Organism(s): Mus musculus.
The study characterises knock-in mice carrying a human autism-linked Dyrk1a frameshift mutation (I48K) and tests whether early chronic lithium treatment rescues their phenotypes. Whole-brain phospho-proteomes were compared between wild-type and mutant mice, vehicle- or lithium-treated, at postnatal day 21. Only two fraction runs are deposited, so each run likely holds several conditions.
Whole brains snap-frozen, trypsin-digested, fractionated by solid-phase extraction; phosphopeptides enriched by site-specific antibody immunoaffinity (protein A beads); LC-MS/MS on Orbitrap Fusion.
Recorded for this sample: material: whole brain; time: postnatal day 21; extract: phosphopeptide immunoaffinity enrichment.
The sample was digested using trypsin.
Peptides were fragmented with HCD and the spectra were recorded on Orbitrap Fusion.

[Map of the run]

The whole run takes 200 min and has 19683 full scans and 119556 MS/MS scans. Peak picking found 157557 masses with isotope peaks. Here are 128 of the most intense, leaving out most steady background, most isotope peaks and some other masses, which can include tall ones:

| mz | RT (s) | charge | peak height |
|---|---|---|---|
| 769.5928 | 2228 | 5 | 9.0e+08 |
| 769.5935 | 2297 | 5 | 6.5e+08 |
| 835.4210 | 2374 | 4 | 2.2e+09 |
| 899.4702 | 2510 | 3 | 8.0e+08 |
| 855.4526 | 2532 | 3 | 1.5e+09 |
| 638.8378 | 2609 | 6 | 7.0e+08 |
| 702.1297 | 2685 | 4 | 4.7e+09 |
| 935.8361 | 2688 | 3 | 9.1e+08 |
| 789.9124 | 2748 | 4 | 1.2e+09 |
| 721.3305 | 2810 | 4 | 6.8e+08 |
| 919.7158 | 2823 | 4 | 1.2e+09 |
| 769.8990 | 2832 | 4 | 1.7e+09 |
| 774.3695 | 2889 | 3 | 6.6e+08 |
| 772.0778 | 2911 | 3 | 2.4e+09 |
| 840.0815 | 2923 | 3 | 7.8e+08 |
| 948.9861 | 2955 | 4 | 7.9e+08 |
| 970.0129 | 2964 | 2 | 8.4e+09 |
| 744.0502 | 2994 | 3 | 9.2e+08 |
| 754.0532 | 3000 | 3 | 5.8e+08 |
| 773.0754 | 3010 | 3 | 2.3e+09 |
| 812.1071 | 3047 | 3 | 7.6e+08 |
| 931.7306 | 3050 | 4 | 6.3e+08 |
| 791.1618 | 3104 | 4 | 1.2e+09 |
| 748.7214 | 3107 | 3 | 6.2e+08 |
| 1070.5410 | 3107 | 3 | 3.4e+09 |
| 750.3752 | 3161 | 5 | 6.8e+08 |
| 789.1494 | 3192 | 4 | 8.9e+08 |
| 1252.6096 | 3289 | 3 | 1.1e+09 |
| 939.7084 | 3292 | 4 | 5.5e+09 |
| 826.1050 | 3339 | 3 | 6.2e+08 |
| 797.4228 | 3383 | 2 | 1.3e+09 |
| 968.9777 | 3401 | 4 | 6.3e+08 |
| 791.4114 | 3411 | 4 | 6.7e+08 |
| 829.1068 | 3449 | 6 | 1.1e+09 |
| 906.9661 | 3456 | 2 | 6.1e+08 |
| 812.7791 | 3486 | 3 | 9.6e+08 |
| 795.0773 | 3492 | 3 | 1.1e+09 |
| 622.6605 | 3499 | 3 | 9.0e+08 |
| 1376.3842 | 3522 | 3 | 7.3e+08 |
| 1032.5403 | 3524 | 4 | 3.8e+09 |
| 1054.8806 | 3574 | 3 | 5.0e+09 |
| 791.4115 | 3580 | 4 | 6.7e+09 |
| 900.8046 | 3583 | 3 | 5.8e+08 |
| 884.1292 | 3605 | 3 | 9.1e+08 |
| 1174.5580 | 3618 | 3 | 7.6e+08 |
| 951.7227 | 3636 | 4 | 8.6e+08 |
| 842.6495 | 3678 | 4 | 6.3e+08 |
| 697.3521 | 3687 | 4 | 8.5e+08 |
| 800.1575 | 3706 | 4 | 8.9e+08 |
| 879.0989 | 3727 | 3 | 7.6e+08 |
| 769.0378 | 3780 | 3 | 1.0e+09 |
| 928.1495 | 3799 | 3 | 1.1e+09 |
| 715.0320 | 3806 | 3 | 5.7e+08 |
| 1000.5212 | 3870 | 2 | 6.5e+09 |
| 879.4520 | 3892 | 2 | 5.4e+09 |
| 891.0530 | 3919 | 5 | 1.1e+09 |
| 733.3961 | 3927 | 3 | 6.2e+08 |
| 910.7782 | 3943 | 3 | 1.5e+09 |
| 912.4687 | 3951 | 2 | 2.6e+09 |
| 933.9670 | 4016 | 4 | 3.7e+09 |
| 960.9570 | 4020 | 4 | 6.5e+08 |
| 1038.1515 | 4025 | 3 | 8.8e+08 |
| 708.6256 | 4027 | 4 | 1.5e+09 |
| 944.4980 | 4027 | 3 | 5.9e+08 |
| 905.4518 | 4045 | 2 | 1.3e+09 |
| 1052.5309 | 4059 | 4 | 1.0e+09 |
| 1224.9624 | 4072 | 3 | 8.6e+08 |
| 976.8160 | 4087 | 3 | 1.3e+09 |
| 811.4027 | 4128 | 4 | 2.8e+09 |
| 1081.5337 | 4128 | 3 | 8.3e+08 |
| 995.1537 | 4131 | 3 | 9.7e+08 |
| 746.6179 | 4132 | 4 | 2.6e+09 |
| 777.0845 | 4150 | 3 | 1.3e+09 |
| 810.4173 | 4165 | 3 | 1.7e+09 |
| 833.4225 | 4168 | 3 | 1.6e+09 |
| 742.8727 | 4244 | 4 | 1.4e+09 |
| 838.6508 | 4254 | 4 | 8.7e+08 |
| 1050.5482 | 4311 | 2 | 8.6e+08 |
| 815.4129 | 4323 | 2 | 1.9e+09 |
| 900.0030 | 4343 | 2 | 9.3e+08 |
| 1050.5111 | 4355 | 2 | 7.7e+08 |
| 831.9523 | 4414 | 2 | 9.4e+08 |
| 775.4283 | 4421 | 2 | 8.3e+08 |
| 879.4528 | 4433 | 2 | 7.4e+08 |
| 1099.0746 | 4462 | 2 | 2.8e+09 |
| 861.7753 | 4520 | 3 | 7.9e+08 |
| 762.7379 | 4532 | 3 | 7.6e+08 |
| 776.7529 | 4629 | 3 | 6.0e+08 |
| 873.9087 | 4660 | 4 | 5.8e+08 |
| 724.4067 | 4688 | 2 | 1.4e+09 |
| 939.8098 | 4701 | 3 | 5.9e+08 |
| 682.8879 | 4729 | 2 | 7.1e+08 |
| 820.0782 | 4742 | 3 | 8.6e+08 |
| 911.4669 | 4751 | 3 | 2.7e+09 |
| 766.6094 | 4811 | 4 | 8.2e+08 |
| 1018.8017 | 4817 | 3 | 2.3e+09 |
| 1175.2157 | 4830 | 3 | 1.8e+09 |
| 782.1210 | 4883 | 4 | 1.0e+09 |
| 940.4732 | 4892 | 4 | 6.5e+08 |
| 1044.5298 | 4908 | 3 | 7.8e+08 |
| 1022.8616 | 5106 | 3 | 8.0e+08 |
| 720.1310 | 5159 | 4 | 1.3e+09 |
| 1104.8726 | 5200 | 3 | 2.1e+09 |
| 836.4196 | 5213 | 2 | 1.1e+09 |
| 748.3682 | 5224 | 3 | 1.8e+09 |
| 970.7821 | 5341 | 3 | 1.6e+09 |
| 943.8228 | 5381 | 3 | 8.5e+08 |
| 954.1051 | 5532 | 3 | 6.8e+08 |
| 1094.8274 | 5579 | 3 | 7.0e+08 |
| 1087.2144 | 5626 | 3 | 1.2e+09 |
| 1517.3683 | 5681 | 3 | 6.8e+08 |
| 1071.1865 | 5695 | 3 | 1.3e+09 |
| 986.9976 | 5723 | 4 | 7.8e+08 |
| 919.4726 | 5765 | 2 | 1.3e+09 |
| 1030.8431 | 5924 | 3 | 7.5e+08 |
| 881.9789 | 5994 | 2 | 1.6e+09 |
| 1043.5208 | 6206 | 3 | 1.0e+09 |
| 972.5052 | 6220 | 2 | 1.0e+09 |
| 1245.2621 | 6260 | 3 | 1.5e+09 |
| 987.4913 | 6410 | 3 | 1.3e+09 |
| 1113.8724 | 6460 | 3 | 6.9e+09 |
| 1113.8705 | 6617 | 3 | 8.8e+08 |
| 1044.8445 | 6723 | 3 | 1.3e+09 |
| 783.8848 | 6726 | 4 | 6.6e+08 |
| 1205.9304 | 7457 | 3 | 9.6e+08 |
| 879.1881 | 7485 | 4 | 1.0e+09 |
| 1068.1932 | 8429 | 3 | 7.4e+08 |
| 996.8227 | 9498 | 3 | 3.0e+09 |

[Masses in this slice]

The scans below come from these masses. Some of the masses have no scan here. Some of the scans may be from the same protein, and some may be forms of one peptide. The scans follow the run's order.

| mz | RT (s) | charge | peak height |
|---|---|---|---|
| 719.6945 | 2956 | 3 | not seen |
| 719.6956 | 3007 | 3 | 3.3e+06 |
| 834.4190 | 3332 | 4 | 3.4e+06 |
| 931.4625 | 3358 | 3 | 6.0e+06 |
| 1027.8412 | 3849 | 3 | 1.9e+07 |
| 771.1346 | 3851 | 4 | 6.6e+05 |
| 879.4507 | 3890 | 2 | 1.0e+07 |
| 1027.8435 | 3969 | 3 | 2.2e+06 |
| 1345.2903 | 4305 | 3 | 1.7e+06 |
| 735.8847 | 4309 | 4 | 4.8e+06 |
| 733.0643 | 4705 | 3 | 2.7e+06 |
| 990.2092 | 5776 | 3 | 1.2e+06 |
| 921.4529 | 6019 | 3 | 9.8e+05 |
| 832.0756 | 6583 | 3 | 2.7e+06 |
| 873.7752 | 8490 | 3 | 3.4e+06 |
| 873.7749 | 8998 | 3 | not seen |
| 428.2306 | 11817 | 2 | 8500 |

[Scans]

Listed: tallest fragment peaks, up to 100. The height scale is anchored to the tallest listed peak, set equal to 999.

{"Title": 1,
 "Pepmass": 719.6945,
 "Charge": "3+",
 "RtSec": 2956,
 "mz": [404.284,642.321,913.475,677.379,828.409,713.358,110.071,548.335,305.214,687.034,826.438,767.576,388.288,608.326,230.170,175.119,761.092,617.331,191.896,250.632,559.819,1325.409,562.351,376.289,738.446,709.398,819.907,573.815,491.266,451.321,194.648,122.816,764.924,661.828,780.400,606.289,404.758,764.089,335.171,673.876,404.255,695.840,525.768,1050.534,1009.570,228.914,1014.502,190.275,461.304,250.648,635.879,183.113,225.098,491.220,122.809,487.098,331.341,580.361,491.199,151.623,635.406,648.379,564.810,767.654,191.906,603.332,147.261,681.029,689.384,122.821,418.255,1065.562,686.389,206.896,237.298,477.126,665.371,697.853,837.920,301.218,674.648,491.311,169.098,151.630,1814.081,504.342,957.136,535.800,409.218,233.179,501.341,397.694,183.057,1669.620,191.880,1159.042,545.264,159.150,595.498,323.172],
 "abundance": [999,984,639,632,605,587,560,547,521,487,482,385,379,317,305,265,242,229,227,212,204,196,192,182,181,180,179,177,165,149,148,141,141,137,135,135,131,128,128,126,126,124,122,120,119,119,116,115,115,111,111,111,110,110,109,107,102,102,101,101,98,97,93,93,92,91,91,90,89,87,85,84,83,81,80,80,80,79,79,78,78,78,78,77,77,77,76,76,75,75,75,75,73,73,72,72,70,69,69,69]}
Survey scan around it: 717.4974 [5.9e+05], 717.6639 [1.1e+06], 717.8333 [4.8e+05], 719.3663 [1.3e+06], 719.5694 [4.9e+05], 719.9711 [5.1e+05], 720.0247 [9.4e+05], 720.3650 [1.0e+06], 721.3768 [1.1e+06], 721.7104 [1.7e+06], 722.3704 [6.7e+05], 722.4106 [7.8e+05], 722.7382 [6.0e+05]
Proposed peptide: [+304.2071]-VPPAS[+79.9663]PSSHSLAPPSGER
Posterior probability: 0.95
Not ruled out: none in contention
Fragment matches: 110.071 is imm. H | 169.098 is int PA | 175.119 is y1 | 225.098 is int SH | 305.214 is tag ion | 376.289 is a1 | 404.284 is b1 | 409.218 is int HSLA | 501.341 is b2 | 525.768 is y10^2 | 545.264 is y5 | 573.815 is b9-98^2 | 617.331 is b10-98^2 | 642.321 is y6 | 673.876 is b11-98^2 | 687.034 is prec-98^3 | 695.840 is y14-98^2 | 709.398 is b12-98^2 | 713.358 is y7 | 738.446 is b5-98 | 826.438 is y8 | 828.409 is y17-98^2 | 913.475 is y9 | 1009.570 is b8-98 | 1050.534 is y10

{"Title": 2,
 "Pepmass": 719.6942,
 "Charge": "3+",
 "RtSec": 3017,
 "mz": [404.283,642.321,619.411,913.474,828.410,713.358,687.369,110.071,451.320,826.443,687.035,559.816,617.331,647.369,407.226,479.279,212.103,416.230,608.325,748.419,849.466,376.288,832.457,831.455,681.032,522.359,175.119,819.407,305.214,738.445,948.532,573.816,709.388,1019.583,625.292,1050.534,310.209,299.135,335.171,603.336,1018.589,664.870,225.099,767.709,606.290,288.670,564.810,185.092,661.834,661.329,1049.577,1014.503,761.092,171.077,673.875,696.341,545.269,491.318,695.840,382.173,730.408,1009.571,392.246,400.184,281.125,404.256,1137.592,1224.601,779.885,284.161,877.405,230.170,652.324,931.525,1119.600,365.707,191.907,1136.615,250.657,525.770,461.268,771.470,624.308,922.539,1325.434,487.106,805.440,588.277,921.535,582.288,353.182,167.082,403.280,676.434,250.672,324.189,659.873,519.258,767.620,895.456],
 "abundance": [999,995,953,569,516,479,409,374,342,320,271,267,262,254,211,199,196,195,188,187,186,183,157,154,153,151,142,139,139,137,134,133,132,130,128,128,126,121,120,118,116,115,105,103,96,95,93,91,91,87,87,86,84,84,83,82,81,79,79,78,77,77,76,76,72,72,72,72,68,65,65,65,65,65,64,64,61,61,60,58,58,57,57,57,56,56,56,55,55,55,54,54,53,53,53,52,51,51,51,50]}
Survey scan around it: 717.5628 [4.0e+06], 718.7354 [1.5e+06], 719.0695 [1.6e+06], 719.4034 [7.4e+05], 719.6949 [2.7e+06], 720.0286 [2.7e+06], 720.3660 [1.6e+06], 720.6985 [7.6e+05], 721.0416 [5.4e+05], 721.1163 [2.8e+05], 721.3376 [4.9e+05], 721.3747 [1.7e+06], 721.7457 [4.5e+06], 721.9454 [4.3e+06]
The same precursor as scan 1. Shared peaks include scan 1's y1, y5, y6, y7, y8, y9, y10 and y10^2.
Proposed peptide: [+304.2071]-VPPAS[+79.9663]PSSHSLAPPSGER
Posterior probability: 0.98
Not ruled out: none in contention
Fragment matches: 110.071 is imm. H | 167.082 is int PS-18 | 175.119 is y1 | 185.092 is int PS | 225.099 is int SH | 305.214 is tag ion | 353.182 is int APPS | 376.288 is a1 | 404.283 is b1 | 525.770 is y10^2 | 545.269 is y5 | 573.816 is b9-98^2 | 617.331 is b10-98^2 | 624.308 is y6-18 | 625.292 is y6-17 | 642.321 is y6 | 652.324 is y13-18^2 | 661.329 is y13^2 | 661.834 is y13^2 iso1 | 673.875 is b11-98^2 | 687.035 is prec-98^3 | 687.369 is prec-98^3 iso1 | 695.840 is y14-98^2 | 696.341 is y14-98^2 iso1 | 709.388 is b12-98^2 | 713.358 is y7 | 738.445 is b5-98 | 779.885 is y16-98^2 | 826.443 is y8 | 828.410 is y17-98^2 | 877.405 is y17^2 | 895.456 is y9-18 | 913.474 is y9 | 922.539 is b7-98 | 1009.571 is b8-98 | 1050.534 is y10 | 1224.601 is y12

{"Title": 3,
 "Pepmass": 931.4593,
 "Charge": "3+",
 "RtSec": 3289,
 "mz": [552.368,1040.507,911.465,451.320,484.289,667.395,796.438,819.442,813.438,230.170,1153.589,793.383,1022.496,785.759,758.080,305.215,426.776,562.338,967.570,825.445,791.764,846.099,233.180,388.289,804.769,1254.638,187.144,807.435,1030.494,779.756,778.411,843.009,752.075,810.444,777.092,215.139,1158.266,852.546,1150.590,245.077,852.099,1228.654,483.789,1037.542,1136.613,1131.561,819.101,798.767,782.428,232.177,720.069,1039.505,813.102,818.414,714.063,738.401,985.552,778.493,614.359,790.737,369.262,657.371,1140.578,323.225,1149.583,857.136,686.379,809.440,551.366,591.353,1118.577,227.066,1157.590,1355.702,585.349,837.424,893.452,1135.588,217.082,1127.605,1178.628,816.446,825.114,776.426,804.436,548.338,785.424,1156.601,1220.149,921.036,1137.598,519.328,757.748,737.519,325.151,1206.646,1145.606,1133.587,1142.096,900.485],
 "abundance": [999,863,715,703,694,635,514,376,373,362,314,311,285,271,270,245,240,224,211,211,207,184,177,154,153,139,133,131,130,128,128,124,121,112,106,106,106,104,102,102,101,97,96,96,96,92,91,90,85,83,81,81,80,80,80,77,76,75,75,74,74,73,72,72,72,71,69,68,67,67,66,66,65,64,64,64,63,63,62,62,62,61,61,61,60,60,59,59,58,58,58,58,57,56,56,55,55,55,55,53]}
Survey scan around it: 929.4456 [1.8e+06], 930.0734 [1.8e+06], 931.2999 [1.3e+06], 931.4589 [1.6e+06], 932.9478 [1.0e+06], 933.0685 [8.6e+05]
Proposed peptide: not identified

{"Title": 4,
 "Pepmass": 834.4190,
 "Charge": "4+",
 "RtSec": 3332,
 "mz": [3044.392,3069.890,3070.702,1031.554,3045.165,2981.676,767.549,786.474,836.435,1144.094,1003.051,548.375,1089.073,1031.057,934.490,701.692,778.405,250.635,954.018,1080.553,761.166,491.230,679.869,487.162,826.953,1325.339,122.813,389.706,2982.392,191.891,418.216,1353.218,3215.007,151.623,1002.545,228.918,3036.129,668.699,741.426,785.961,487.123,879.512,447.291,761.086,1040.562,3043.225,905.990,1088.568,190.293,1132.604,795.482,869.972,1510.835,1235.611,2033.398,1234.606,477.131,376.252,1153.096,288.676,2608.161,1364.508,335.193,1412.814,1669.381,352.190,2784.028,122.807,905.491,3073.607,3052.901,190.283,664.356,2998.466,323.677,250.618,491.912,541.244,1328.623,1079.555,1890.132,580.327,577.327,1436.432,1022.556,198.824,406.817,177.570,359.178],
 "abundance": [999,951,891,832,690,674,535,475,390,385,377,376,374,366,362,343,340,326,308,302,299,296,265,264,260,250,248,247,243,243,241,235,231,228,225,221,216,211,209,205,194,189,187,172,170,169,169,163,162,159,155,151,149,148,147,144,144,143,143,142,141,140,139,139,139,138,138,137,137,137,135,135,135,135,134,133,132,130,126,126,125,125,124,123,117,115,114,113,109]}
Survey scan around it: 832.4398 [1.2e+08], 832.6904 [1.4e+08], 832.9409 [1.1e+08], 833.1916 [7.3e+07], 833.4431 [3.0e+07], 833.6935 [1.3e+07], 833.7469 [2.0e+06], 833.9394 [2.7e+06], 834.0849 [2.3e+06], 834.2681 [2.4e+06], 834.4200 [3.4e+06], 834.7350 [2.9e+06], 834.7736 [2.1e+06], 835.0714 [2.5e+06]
Proposed peptide: [+304.2071]-AGSGSGGGVQNGPPAS[+79.9663]PTLAHEAAPLPSGRPR
Posterior probability: 0.80
Not ruled out: [+304.2071]-AGSGSGGGVQNGPPASPT[+79.9663]LAHEAAPLPSGRPR (0.10)
These differ only in where the modification sits.
Fragment matches for the leading candidate: 335.193 is y6^2 | 376.252 is b1 | 577.327 is b4 | 664.356 is b5 | 679.869 is y13^2 | 778.405 is b7 | 826.953 is y16-17^2 | 869.972 is y17-98^2 | 879.512 is y8 | 905.491 is y18-98^2 | 905.990 is y18-98^2 iso1 | 934.490 is b9 | 954.018 is y19-98^2 | 1002.545 is y20-98^2 | 1003.051 is y20-98^2 iso1 | 1031.057 is y21-98^2 | 1031.554 is y21-98^2 iso1

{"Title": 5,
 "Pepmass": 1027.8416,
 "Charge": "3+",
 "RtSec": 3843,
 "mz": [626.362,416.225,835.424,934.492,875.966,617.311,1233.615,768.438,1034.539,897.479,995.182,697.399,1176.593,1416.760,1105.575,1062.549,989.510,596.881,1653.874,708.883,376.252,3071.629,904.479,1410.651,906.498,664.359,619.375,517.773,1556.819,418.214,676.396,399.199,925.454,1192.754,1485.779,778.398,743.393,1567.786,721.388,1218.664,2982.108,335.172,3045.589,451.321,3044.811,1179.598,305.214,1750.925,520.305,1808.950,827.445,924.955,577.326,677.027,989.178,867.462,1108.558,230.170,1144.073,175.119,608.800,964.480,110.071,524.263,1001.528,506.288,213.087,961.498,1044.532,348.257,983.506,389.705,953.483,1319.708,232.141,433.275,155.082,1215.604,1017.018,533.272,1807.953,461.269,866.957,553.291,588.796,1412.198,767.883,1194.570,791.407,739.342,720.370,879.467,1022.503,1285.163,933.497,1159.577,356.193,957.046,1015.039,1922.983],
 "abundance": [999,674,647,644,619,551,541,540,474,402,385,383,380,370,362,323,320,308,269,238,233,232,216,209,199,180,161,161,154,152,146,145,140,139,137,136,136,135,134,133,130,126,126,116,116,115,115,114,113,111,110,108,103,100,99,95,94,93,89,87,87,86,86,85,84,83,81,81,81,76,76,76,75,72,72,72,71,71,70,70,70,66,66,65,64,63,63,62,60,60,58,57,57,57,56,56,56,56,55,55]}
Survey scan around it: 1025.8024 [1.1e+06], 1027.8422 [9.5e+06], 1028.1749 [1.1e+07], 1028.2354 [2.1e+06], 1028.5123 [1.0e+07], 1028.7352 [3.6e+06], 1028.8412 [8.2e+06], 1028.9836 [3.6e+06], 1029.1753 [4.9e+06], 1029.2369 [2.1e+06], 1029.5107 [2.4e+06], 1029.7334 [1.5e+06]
Proposed peptide: [+304.2071]-AGSGSGGGVQNGPPAS[+79.9663]PTLAHEAAPLPSGR
Posterior probability: 0.99
Not ruled out: none in contention
Fragment matches: 110.071 is imm. H | 155.082 is int GP | 175.119 is y1 | 232.141 is y2 | 305.214 is tag ion | 348.257 is a1 | 376.252 is b1 | 399.199 is y4-17 | 416.225 is y4 | 433.275 is b2 | 517.773 is y10^2 | 520.305 is b3 | 553.291 is y11^2 | 577.326 is b4 | 626.362 is y6 | 664.359 is b5 | 697.399 is y7 | 708.883 is y14^2 | 743.393 is y15-98^2 | 768.438 is y8 | 778.398 is b7 | 827.445 is y17-98^2 | 835.424 is b8 | 875.966 is y18-98^2 | 879.467 is y9-18 | 897.479 is y9 | 904.479 is y19-98^2 | 906.498 is a9 | 924.955 is y18^2 | 925.454 is y18^2 iso1 | 934.492 is b9 | 961.498 is y20-98^2 | 995.182 is prec-98^3 | 1034.539 is y10 | 1044.532 is b10-18 | 1062.549 is b10 | 1105.575 is y11 | 1108.558 is b22-98^2 | 1144.073 is b23-98^2 | 1159.577 is b11-17 | 1176.593 is b11 | 1179.598 is b24-98^2 | 1215.604 is b12-18 | 1218.664 is y12 | 1233.615 is b12 | 1319.708 is y13 | 1416.760 is y14 | 1485.779 is y15-98 | 1556.819 is y16-98 | 1567.786 is b16-98 | 1653.874 is y17-98 | 1750.925 is y18-98 | 1807.953 is y19-98 | 1808.950 is y19-98 iso1

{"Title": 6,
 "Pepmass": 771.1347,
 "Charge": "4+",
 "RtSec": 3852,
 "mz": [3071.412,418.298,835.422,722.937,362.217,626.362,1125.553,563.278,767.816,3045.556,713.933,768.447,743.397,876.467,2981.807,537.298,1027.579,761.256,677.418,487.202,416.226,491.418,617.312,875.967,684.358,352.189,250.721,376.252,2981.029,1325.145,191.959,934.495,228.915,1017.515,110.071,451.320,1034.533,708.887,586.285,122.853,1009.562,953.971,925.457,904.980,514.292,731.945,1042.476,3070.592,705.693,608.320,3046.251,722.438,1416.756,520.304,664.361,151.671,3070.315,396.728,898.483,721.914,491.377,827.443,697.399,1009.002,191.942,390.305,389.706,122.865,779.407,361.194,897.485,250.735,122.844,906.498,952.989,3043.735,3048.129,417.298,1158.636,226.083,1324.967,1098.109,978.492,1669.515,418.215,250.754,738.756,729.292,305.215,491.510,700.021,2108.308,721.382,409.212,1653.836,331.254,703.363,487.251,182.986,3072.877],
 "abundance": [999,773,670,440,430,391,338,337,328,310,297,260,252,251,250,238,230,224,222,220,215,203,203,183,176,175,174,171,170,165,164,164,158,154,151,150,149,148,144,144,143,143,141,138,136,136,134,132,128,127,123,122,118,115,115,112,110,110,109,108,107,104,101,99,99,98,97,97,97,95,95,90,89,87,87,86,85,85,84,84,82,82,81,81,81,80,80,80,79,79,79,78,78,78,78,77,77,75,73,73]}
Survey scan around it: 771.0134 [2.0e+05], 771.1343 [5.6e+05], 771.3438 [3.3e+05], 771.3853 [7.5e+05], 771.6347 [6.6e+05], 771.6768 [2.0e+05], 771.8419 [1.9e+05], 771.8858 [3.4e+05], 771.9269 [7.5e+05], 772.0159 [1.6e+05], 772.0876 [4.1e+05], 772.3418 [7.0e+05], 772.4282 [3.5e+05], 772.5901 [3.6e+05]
Same neutral mass as scan 5, at another charge and at about the same time. Recurring here: that scan's y4, y6, y7, y8, y9, y10, y14 and y14^2.
Proposed peptide: [+304.2071]-AGSGSGGGVQNGPPAS[+79.9663]PTLAHEAAPLPSGR
Posterior probability: 0.99
Not ruled out: none in contention
Fragment matches: 110.071 is imm. H | 305.215 is tag ion | 376.252 is b1 | 416.226 is y4 | 520.304 is b3 | 626.362 is y6 | 664.361 is b5 | 697.399 is y7 | 703.363 is b6-18 | 708.887 is y14^2 | 721.382 is b6 | 743.397 is y15-98^2 | 768.447 is y8 | 827.443 is y17-98^2 | 835.422 is b8 | 875.967 is y18-98^2 | 876.467 is y18-98^2 iso1 | 897.485 is y9 | 906.498 is a9 | 934.495 is b9 | 1017.515 is y10-17 | 1034.533 is y10 | 1325.145 is y28^2 | 1416.756 is y14

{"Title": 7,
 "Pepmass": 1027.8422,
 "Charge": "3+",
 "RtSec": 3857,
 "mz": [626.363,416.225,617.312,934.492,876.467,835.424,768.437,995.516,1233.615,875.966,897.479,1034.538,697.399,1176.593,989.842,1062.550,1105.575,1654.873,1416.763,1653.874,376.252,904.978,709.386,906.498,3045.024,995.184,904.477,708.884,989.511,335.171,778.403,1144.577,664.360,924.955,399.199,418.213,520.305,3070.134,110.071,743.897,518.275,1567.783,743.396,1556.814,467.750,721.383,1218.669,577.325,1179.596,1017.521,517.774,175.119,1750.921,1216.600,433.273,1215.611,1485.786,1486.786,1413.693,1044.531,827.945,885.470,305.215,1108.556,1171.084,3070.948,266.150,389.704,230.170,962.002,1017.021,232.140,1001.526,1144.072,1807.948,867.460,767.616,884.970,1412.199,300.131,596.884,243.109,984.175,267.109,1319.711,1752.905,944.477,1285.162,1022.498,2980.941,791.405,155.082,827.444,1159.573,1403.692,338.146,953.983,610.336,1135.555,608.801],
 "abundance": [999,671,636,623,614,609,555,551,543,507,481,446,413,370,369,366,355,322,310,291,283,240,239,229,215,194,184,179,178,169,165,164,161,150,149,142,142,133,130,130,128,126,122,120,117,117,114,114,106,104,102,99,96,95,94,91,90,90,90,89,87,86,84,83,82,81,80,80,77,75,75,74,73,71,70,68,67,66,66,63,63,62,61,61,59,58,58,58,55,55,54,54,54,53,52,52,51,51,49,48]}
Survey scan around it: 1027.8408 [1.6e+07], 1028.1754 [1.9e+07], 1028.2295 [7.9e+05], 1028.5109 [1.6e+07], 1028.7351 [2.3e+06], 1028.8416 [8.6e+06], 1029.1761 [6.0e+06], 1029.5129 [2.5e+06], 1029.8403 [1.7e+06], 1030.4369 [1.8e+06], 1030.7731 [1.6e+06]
Same precursor as scan 5 and at about the same time. The peaks in common include scan 5's y10, y10^2, y11, y12, y13, y14, y14^2 and y18^2.
Proposed peptide: [+304.2071]-AGSGSGGGVQNGPPAS[+79.9663]PTLAHEAAPLPSGR
Posterior probability: 0.99
Not ruled out: none in contention
Fragment matches: 110.071 is imm. H | 155.082 is int GP | 175.119 is y1 | 232.140 is y2 | 243.109 is int QN | 266.150 is int PPA | 267.109 is int HE | 300.131 is int QNG | 305.215 is tag ion | 338.146 is int AHE | 376.252 is b1 | 399.199 is y4-17 | 416.225 is y4 | 433.273 is b2 | 517.774 is y10^2 | 518.275 is y10^2 iso1 | 520.305 is b3 | 577.325 is b4 | 626.363 is y6 | 664.360 is b5 | 697.399 is y7 | 708.884 is y14^2 | 709.386 is y14^2 iso1 | 721.383 is b6 | 743.396 is y15-98^2 | 743.897 is y15-98^2 iso1 | 768.437 is y8 | 778.403 is b7 | 827.444 is y17-98^2 | 827.945 is y17-98^2 iso1 | 835.424 is b8 | 875.966 is y18-98^2 | 876.467 is y18-98^2 iso1 | 897.479 is y9 | 904.477 is y19-98^2 | 904.978 is y19-98^2 iso1 | 906.498 is a9 | 924.955 is y18^2 | 934.492 is b9 | 995.184 is prec-98^3 | 995.516 is prec-98^3 iso1 | 1017.521 is y10-17 | 1034.538 is y10 | 1044.531 is b10-18 | 1062.550 is b10 | 1105.575 is y11 | 1108.556 is b22-98^2 | 1144.072 is b23-98^2 | 1144.577 is b23-98^2 iso1 | 1159.573 is b11-17 | 1176.593 is b11 | 1179.596 is b24-98^2 | 1215.611 is b12-18 | 1218.669 is y12 | 1233.615 is b12 | 1319.711 is y13 | 1416.763 is y14 | 1485.786 is y15-98 | 1486.786 is y15-98 iso1 | 1556.814 is y16-98 | 1567.783 is b16-98 | 1653.874 is y17-98 | 1654.873 is y17-98 iso1 | 1750.921 is y18-98 | 1807.948 is y19-98

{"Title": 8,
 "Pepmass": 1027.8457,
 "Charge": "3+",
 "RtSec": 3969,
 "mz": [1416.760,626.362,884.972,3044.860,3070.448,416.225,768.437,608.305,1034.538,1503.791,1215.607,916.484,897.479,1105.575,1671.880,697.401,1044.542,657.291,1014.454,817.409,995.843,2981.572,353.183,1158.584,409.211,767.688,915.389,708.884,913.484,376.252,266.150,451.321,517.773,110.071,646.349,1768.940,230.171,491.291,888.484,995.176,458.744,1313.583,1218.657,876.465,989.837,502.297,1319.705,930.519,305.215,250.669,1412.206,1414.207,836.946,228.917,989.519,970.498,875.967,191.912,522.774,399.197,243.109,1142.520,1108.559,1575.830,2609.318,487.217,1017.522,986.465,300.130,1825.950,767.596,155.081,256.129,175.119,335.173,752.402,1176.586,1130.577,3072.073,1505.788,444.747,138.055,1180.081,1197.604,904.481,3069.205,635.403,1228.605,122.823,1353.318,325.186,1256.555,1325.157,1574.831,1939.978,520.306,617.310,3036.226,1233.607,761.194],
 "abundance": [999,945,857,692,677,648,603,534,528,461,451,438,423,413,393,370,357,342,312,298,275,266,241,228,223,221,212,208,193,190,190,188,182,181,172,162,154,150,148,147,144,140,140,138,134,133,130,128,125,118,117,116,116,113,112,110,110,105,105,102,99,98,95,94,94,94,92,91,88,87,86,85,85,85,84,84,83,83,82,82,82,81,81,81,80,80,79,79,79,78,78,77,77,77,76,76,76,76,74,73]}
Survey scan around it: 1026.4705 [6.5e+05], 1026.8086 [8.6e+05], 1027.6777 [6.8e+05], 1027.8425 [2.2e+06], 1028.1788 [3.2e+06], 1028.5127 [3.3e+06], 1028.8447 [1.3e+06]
The same neutral mass as scan 6, in a different charge state, but 2 min later. A modification may sit on another residue here, which would move the fragments between the two sites. Shared peaks include scan 6's y4, y6, y7, y8, y9, y10, y14 and y14^2.
Proposed peptide: [+304.2071]-AGSGS[+79.9663]GGGVQNGPPASPTLAHEAAPLPSGR
Posterior probability: 0.85
Not ruled out: [+304.2071]-AGS[+79.9663]GSGGGVQNGPPASPTLAHEAAPLPSGR (0.10)
These differ only in where the modification sits.
Fragment matches for the leading candidate: 110.071 is imm. H | 155.081 is int GP | 175.119 is y1 | 243.109 is int QN | 256.129 is int PAS | 266.150 is int PPA | 300.130 is int QNG | 305.215 is tag ion | 353.183 is int PPAS | 376.252 is b1 | 399.197 is y4-17 | 416.225 is y4 | 502.297 is b3-18 | 517.773 is y10^2 | 520.306 is b3 | 626.362 is y6 | 646.349 is b5-98 | 697.401 is y7 | 708.884 is y14^2 | 752.402 is y15^2 | 768.437 is y8 | 817.409 is b8-98 | 875.967 is y18-18^2 | 876.465 is y18-17^2 | 884.972 is y18^2 | 897.479 is y9 | 904.481 is y19-18^2 | 913.484 is y19^2 | 915.389 is b8 | 916.484 is b9-98 | 970.498 is y20^2 | 986.465 is a9 | 995.176 is prec-98^3 | 1014.454 is b9 | 1034.538 is y10 | 1044.542 is b10-98 | 1105.575 is y11 | 1108.559 is b22-98^2 | 1142.520 is b10 | 1158.584 is b11-98 | 1215.607 is b12-98 | 1218.657 is y12 | 1256.555 is b11 | 1313.583 is b12 | 1319.705 is y13 | 1416.760 is y14 | 1503.791 is y15 | 1574.831 is y16 | 1575.830 is y16 iso1 | 1671.880 is y17 | 1768.940 is y18 | 1825.950 is y19

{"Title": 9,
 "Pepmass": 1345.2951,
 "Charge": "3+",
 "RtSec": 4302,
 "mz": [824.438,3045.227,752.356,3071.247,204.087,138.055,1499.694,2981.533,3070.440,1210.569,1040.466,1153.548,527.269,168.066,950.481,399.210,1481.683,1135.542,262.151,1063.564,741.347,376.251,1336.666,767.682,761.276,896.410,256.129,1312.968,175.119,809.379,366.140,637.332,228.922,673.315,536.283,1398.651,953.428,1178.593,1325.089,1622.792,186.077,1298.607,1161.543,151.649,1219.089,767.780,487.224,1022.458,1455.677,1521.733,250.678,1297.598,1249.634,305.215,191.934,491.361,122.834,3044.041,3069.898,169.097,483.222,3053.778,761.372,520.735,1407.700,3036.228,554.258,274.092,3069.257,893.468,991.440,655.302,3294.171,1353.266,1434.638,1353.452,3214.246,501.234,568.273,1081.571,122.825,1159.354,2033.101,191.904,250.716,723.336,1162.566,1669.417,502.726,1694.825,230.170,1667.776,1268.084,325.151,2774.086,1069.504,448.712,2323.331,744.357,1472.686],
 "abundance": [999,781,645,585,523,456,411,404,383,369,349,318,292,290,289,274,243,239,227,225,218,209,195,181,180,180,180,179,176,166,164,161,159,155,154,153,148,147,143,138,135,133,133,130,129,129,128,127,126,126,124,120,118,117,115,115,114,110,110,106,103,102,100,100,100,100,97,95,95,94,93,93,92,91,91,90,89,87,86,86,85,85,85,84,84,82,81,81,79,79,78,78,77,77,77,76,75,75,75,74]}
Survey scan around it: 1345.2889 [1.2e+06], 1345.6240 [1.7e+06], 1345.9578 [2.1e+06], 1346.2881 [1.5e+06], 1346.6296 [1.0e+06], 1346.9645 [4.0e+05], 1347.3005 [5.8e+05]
Proposed peptide: [+304.2071]-AC[+57.0215]TN[+0.9840]GSGSLGSTTPASSGTATAATNASADLGS[+79.9663]PSLQHSR
Posterior probability: 0.90
Not ruled out: none in contention
Fragment matches: 169.097 is int PA | 175.119 is y1 | 256.129 is int PAS | 262.151 is y2 | 305.215 is tag ion | 376.251 is b1 | 399.210 is y3 | 501.234 is int PASSGT | 527.269 is y4 | 536.283 is b2 | 637.332 is b3 | 752.356 is b4 | 761.372 is y15-98^2 | 809.379 is b5 | 824.438 is y7 | 893.468 is y8-98 | 896.410 is b6 | 950.481 is y9-98 | 953.428 is b7 | 991.440 is y8 | 1022.458 is b8-18 | 1040.466 is b8 | 1063.564 is y10-98 | 1135.542 is b9-18 | 1153.548 is b9 | 1161.543 is y10 | 1178.593 is y11-98 | 1210.569 is b10 | 1219.089 is y26-98^2 | 1249.634 is y12-98 | 1268.084 is y26^2 | 1297.598 is b11 | 1298.607 is b11 iso1 | 1336.666 is y13-98 | 1398.651 is b12 | 1407.700 is y14-98 | 1434.638 is y13 | 1481.683 is b13-18 | 1499.694 is b13 | 1521.733 is y15-98 | 1622.792 is y16-98 | 1667.776 is b15

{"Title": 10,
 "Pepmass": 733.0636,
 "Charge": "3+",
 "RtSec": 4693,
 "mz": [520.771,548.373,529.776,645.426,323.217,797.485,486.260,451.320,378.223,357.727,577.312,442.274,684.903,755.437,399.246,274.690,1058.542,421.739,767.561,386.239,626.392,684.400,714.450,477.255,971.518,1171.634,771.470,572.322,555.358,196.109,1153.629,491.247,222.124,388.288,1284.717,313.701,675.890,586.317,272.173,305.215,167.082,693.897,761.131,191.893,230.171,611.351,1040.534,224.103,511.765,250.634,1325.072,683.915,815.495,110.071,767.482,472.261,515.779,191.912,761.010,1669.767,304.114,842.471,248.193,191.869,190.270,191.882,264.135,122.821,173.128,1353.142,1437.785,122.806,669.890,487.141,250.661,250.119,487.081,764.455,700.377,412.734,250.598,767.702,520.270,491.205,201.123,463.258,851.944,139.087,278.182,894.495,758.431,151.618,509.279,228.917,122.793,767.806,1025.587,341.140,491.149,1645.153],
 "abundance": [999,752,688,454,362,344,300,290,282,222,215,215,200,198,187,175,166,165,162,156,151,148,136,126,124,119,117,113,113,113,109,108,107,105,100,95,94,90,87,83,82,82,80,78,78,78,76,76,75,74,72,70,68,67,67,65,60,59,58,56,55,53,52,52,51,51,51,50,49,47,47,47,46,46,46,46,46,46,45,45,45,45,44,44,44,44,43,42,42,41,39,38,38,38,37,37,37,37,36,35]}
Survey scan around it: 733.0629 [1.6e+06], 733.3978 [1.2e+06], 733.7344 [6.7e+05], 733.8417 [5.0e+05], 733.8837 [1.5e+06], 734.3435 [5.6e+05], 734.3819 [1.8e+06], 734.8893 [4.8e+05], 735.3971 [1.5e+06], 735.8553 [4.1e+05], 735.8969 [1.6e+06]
Proposed peptide: [+304.2071]-HLAESESLLTS[+79.9663]PPK[+304.2071]
Posterior probability: 0.99
Not ruled out: none in contention
Fragment matches: 110.071 is imm. H | 173.128 is int SL-28 | 201.123 is int SL | 274.690 is y2^2 | 278.182 is b2^2 | 304.114 is int SES | 305.215 is tag ion | 313.701 is b3^2 | 323.217 is y3^2 | 357.727 is y4-98^2 | 378.223 is b4^2 | 412.734 is b5-18^2 | 421.739 is b5^2 | 442.274 is b1 | 451.320 is y1 | 477.255 is b6-18^2 | 486.260 is b6^2 | 520.771 is b7-18^2 | 529.776 is b7^2 | 548.373 is y2 | 555.358 is b2 | 577.312 is b8-18^2 | 586.317 is b8^2 | 626.392 is b3 | 645.426 is y3 | 714.450 is y4-98 | 755.437 is b4 | 815.495 is y5-98 | 842.471 is b5 | 971.518 is b6 | 1040.534 is b7-18 | 1058.542 is b7 | 1153.629 is b8-18 | 1171.634 is b8 | 1284.717 is b9

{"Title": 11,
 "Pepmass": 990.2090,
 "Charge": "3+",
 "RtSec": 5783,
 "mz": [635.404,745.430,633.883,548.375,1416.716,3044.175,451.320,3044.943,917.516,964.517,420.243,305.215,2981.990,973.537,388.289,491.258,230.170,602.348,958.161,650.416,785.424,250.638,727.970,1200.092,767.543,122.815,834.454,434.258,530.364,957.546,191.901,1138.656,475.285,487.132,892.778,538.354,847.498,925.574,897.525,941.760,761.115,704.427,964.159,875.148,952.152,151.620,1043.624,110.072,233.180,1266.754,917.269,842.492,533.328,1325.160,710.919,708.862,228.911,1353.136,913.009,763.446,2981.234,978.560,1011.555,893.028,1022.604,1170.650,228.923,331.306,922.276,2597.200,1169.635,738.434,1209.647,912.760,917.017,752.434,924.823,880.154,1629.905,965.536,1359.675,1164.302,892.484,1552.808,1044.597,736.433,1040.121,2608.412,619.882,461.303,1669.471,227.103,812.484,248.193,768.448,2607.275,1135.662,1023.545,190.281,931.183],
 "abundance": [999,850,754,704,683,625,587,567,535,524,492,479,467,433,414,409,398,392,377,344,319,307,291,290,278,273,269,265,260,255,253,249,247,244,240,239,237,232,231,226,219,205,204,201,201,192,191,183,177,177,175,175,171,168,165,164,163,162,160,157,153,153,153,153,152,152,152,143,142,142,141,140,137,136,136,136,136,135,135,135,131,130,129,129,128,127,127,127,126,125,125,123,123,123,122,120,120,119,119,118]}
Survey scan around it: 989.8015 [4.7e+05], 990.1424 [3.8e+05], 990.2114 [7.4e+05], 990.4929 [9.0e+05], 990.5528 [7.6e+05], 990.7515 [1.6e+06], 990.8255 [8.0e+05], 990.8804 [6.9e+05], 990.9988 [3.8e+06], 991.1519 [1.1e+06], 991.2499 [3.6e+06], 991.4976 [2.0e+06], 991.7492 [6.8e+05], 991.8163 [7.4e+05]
Proposed peptide: [+304.2071]-EVS[+79.9663]PLLPK[+304.2071]PPEEPEAESK[+304.2071]
Posterior probability: 0.99
Not ruled out: none in contention
Fragment matches: 305.215 is tag ion | 434.258 is b1 | 451.320 is y1 | 533.328 is b2 | 538.354 is y2 | 602.348 is b3-98 | 708.862 is y10^2 | 727.970 is b8-98^2 | 738.434 is y4 | 768.448 is b8-17^2 | 812.484 is b5-98 | 925.574 is b6-98 | 957.546 is prec-98^3 | 964.517 is y6 | 973.537 is y12^2 | 1023.545 is b6 | 1209.647 is y16-18^2 | 1416.716 is y10

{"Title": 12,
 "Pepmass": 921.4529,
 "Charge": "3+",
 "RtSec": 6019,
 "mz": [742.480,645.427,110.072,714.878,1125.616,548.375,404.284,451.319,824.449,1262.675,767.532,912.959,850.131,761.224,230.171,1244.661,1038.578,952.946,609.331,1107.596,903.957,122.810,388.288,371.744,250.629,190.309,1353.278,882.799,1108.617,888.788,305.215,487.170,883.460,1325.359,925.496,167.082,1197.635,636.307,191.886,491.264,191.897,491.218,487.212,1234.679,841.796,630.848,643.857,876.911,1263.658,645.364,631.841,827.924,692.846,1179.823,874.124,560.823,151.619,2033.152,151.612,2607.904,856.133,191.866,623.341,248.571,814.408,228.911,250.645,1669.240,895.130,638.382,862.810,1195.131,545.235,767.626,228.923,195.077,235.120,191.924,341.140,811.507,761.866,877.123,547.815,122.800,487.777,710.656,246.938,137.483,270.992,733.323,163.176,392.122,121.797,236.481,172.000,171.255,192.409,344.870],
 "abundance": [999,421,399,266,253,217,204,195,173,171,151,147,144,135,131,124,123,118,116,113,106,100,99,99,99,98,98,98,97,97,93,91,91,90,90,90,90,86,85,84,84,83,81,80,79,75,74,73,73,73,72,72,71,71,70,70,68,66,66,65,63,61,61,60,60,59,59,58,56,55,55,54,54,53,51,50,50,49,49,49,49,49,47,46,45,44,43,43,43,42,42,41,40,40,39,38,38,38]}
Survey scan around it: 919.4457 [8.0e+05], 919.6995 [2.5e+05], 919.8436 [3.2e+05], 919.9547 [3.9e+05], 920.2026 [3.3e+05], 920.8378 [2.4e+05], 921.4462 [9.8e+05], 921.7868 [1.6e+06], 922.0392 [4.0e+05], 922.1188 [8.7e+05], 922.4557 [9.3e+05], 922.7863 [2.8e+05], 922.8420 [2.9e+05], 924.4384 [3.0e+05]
Proposed peptide: [+304.2071]-VSFADTISHPS[+79.9663]PETS[+79.9663]PPPK[+304.2071]
Posterior probability: 0.95
Not ruled out: none in contention
Fragment matches: 110.072 is imm. H | 235.120 is int HP | 305.215 is tag ion | 371.744 is y4^2 | 404.284 is b1 | 451.319 is y1 | 548.375 is y2 | 631.841 is b9^2 | 638.382 is b3 | 645.427 is y3 | 714.878 is b11-98^2 | 742.480 is y4 | 811.507 is y5-98 | 824.449 is b5 | 827.924 is b13-98^2 | 876.911 is b13^2 | 888.788 is prec-98^3 | 925.496 is b6 | 1038.578 is b7 | 1107.596 is b8-18 | 1125.616 is b8 | 1234.679 is a9 | 1244.661 is b9-18 | 1262.675 is b9

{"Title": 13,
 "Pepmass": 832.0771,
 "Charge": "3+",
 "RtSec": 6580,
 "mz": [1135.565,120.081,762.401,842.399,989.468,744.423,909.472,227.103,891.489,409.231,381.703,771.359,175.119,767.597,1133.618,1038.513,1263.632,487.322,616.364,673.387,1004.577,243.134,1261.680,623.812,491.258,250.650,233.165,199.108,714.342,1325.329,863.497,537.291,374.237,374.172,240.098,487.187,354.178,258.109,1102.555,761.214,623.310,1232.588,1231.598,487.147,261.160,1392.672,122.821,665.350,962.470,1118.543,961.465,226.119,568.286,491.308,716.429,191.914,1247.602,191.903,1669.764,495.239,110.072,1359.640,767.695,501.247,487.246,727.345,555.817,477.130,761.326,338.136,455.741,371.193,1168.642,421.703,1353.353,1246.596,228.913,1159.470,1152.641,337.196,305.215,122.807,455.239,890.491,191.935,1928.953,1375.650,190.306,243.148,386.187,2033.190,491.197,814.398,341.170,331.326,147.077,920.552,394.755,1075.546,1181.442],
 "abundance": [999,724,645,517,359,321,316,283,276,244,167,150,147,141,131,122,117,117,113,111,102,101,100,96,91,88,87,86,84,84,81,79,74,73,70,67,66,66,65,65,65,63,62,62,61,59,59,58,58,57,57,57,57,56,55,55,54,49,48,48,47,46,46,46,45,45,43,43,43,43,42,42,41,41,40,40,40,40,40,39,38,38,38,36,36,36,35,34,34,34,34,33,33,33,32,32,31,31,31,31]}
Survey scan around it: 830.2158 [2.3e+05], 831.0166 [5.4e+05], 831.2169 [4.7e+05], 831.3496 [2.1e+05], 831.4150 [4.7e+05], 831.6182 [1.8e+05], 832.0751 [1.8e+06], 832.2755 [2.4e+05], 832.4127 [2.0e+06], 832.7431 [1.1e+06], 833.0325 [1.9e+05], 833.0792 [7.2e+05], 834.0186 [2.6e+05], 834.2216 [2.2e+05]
Proposed peptide: [+304.2071]-S[+79.9663]LEGAFLEQPEFPQQPHR
Posterior probability: 0.99
Not ruled out: none in contention
Fragment matches: 110.072 is imm. H | 120.081 is imm. F | 175.119 is y1 | 199.108 is int PE-28 | 226.119 is int QP | 227.103 is int PE | 233.165 is int FL-28 | 240.098 is int EQ-18 | 243.134 is int LE | 258.109 is int EQ | 261.160 is int FL | 305.215 is tag ion | 354.178 is int PQQ | 371.193 is int LEQ | 374.172 is int PEF | 381.703 is y6^2 | 409.231 is y3 | 455.239 is y7^2 | 455.741 is y7^2 iso1 | 487.322 is b2-98 | 501.247 is int FPQQ | 537.291 is y4 | 568.286 is y9^2 | 616.364 is b3-98 | 623.310 is y10-18^2 | 623.812 is y10-18^2 iso1 | 665.350 is y5 | 673.387 is b4-98 | 714.342 is b3 | 727.345 is int PEFPQQ | 744.423 is b5-98 | 762.401 is y6 | 771.359 is b4 | 842.399 is b5 | 891.489 is b6-98 | 909.472 is y7 | 989.468 is b6 | 1004.577 is b7-98 | 1038.513 is y8 | 1102.555 is b7 | 1118.543 is y9-17 | 1133.618 is b8-98 | 1135.565 is y9 | 1231.598 is b8 | 1246.596 is y10-17 | 1247.602 is y10-17 iso1 | 1261.680 is b9-98 | 1263.632 is y10 | 1359.640 is b9 | 1375.650 is y11-17 | 1392.672 is y11

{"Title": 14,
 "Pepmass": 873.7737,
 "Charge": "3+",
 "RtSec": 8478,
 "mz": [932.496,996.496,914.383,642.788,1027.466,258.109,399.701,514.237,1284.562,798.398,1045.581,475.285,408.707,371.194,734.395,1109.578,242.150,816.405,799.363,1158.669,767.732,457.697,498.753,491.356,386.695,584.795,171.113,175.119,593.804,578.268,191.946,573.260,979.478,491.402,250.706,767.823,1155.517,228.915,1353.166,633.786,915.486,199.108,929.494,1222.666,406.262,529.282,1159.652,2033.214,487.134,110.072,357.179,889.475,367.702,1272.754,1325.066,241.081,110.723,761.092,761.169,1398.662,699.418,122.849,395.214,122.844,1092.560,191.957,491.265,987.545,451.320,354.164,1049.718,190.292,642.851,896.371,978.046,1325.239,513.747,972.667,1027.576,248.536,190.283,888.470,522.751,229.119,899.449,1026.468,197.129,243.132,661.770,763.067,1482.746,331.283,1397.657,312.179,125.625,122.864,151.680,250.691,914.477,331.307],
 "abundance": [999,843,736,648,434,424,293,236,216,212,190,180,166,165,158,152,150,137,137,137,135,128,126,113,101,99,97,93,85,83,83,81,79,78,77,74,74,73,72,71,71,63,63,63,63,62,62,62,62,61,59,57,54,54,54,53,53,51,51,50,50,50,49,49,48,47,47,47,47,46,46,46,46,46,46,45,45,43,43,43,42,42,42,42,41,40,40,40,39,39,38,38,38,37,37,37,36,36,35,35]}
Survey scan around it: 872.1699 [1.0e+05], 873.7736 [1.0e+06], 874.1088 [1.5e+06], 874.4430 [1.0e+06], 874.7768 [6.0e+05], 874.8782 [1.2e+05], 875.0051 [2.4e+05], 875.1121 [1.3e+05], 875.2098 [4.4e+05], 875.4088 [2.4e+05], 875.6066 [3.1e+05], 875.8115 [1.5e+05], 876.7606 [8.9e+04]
Proposed peptide: [+304.2071]-TS[+79.9663]PEDLQELLLPTPLEM[+15.9949]HR
Posterior probability: 0.98
Not ruled out: none in contention
Fragment matches: 110.072 is imm. H | 175.119 is y1 | 312.179 is y2 | 357.179 is int DLQ | 367.702 is y6-64^2 | 371.194 is int LQE | 395.214 is y3-64 | 399.701 is y6^2 | 406.262 is b1 | 475.285 is b2-98 | 498.753 is y8^2 | 573.260 is b2 | 734.395 is y6-64 | 798.398 is y6 | 799.363 is b4 | 816.405 is b5-98 | 896.371 is b5-18 | 899.449 is y7 | 914.383 is b5 | 929.494 is b6-98 | 932.496 is y8-64 | 979.478 is y8-17 | 996.496 is y8 | 1027.466 is b6 | 1045.581 is y9-64 | 1092.560 is y9-17 | 1109.578 is y9 | 1155.517 is b7 | 1158.669 is y10-64 | 1222.666 is y10 | 1284.562 is b8 | 1397.657 is b9 | 1398.662 is b9 iso1

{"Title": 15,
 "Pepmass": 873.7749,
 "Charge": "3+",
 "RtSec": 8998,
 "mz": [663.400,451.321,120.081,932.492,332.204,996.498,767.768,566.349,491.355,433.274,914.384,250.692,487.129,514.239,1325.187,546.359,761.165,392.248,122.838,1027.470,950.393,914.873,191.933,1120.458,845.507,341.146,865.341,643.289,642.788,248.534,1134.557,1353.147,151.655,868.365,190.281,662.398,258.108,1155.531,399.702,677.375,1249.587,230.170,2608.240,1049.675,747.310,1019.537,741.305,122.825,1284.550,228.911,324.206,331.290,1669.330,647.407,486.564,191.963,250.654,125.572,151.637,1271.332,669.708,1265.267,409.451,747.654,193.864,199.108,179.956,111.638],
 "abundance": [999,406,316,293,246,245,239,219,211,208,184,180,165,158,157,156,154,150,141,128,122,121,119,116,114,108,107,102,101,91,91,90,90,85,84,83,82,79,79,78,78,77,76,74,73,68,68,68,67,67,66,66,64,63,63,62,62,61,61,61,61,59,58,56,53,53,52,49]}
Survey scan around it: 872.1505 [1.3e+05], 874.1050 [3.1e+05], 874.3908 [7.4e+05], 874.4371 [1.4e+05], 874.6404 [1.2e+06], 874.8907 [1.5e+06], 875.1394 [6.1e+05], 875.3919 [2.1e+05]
Same precursor as scan 14, but 9 min later. The peaks in common include that scan's b5, b6, b7, y6^2 and y8.
Proposed peptide: [+304.2071]-TS[+79.9663]PEDLQELLLPTPLEM[+15.9949]HR
Posterior probability: 0.75
Not ruled out: [+304.2071]-T[+79.9663]SPEDLQELLLPTPLEM[+15.9949]HR (0.15)
These differ only in where the modification sits.
Fragment matches for the leading candidate: 399.702 is y6^2 | 914.384 is b5 | 996.498 is y8 | 1027.470 is b6 | 1155.531 is b7

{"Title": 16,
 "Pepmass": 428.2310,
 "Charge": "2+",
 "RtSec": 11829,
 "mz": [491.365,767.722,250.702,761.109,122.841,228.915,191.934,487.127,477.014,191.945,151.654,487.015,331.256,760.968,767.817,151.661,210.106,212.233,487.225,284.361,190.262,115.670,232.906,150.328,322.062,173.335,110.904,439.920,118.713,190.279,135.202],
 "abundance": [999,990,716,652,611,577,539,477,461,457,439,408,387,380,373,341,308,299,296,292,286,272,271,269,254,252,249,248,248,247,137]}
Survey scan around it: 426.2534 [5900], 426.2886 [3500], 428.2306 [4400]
Proposed peptide: none found

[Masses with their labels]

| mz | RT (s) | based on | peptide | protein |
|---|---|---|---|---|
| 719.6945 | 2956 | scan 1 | [+304.2071]-VPPAS[+79.9663]PSSHSLAPPSGER | Mark4 |
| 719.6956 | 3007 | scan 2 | [+304.2071]-VPPAS[+79.9663]PSSHSLAPPSGER | Mark4 |
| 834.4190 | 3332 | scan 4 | [+304.2071]-AGSGSGGGVQNGPPAS[+79.9663]PTLAHEAAPLPSGRPR (site uncertain) | Mark4 |
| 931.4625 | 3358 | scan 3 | unknown | - |
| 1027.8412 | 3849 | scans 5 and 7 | [+304.2071]-AGSGSGGGVQNGPPAS[+79.9663]PTLAHEAAPLPSGR | Mark4 |
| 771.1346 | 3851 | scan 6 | [+304.2071]-AGSGSGGGVQNGPPAS[+79.9663]PTLAHEAAPLPSGR | Mark4 |
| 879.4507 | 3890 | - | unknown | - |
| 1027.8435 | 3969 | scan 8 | [+304.2071]-AGSGS[+79.9663]GGGVQNGPPASPTLAHEAAPLPSGR (site uncertain) | Mark4 |
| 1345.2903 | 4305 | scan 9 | [+304.2071]-AC[+57.0215]TN[+0.9840]GSGSLGSTTPASSGTATAATNASADLGS[+79.9663]PSLQHSR | Trip12 |
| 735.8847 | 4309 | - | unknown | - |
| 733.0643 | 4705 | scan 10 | [+304.2071]-HLAESESLLTS[+79.9663]PPK[+304.2071] | Trip12 |
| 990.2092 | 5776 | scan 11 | [+304.2071]-EVS[+79.9663]PLLPK[+304.2071]PPEEPEAESK[+304.2071] | Zfhx3 |
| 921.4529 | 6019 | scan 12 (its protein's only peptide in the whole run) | [+304.2071]-VSFADTISHPS[+79.9663]PETS[+79.9663]PPPK[+304.2071] | Rpgrip1l (rests on one peptide) |
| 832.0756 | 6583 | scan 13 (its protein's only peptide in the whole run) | [+304.2071]-S[+79.9663]LEGAFLEQPEFPQQPHR | Rimbp2 (rests on one peptide) |
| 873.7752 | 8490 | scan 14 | [+304.2071]-TS[+79.9663]PEDLQELLLPTPLEM[+15.9949]HR | Grip2 |
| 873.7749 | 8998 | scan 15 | [+304.2071]-TS[+79.9663]PEDLQELLLPTPLEM[+15.9949]HR (site uncertain) | Grip2 |
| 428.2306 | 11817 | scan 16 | unknown | - |

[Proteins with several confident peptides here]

- Scans 1, 2, 4, 5, 6, 7 and 8: 3 peptides of MAP/microtubule affinity-regulating kinase 4 (Mark4, Q8CIP4). These scans cover residues 539-556 and 579-610 of its 752 residues.
- Scans 9 and 10: 2 peptides of E3 ubiquitin-protein ligase TRIP12 (Trip12, G5E870). These scans cover residues 965-1017 of its 2025 residues.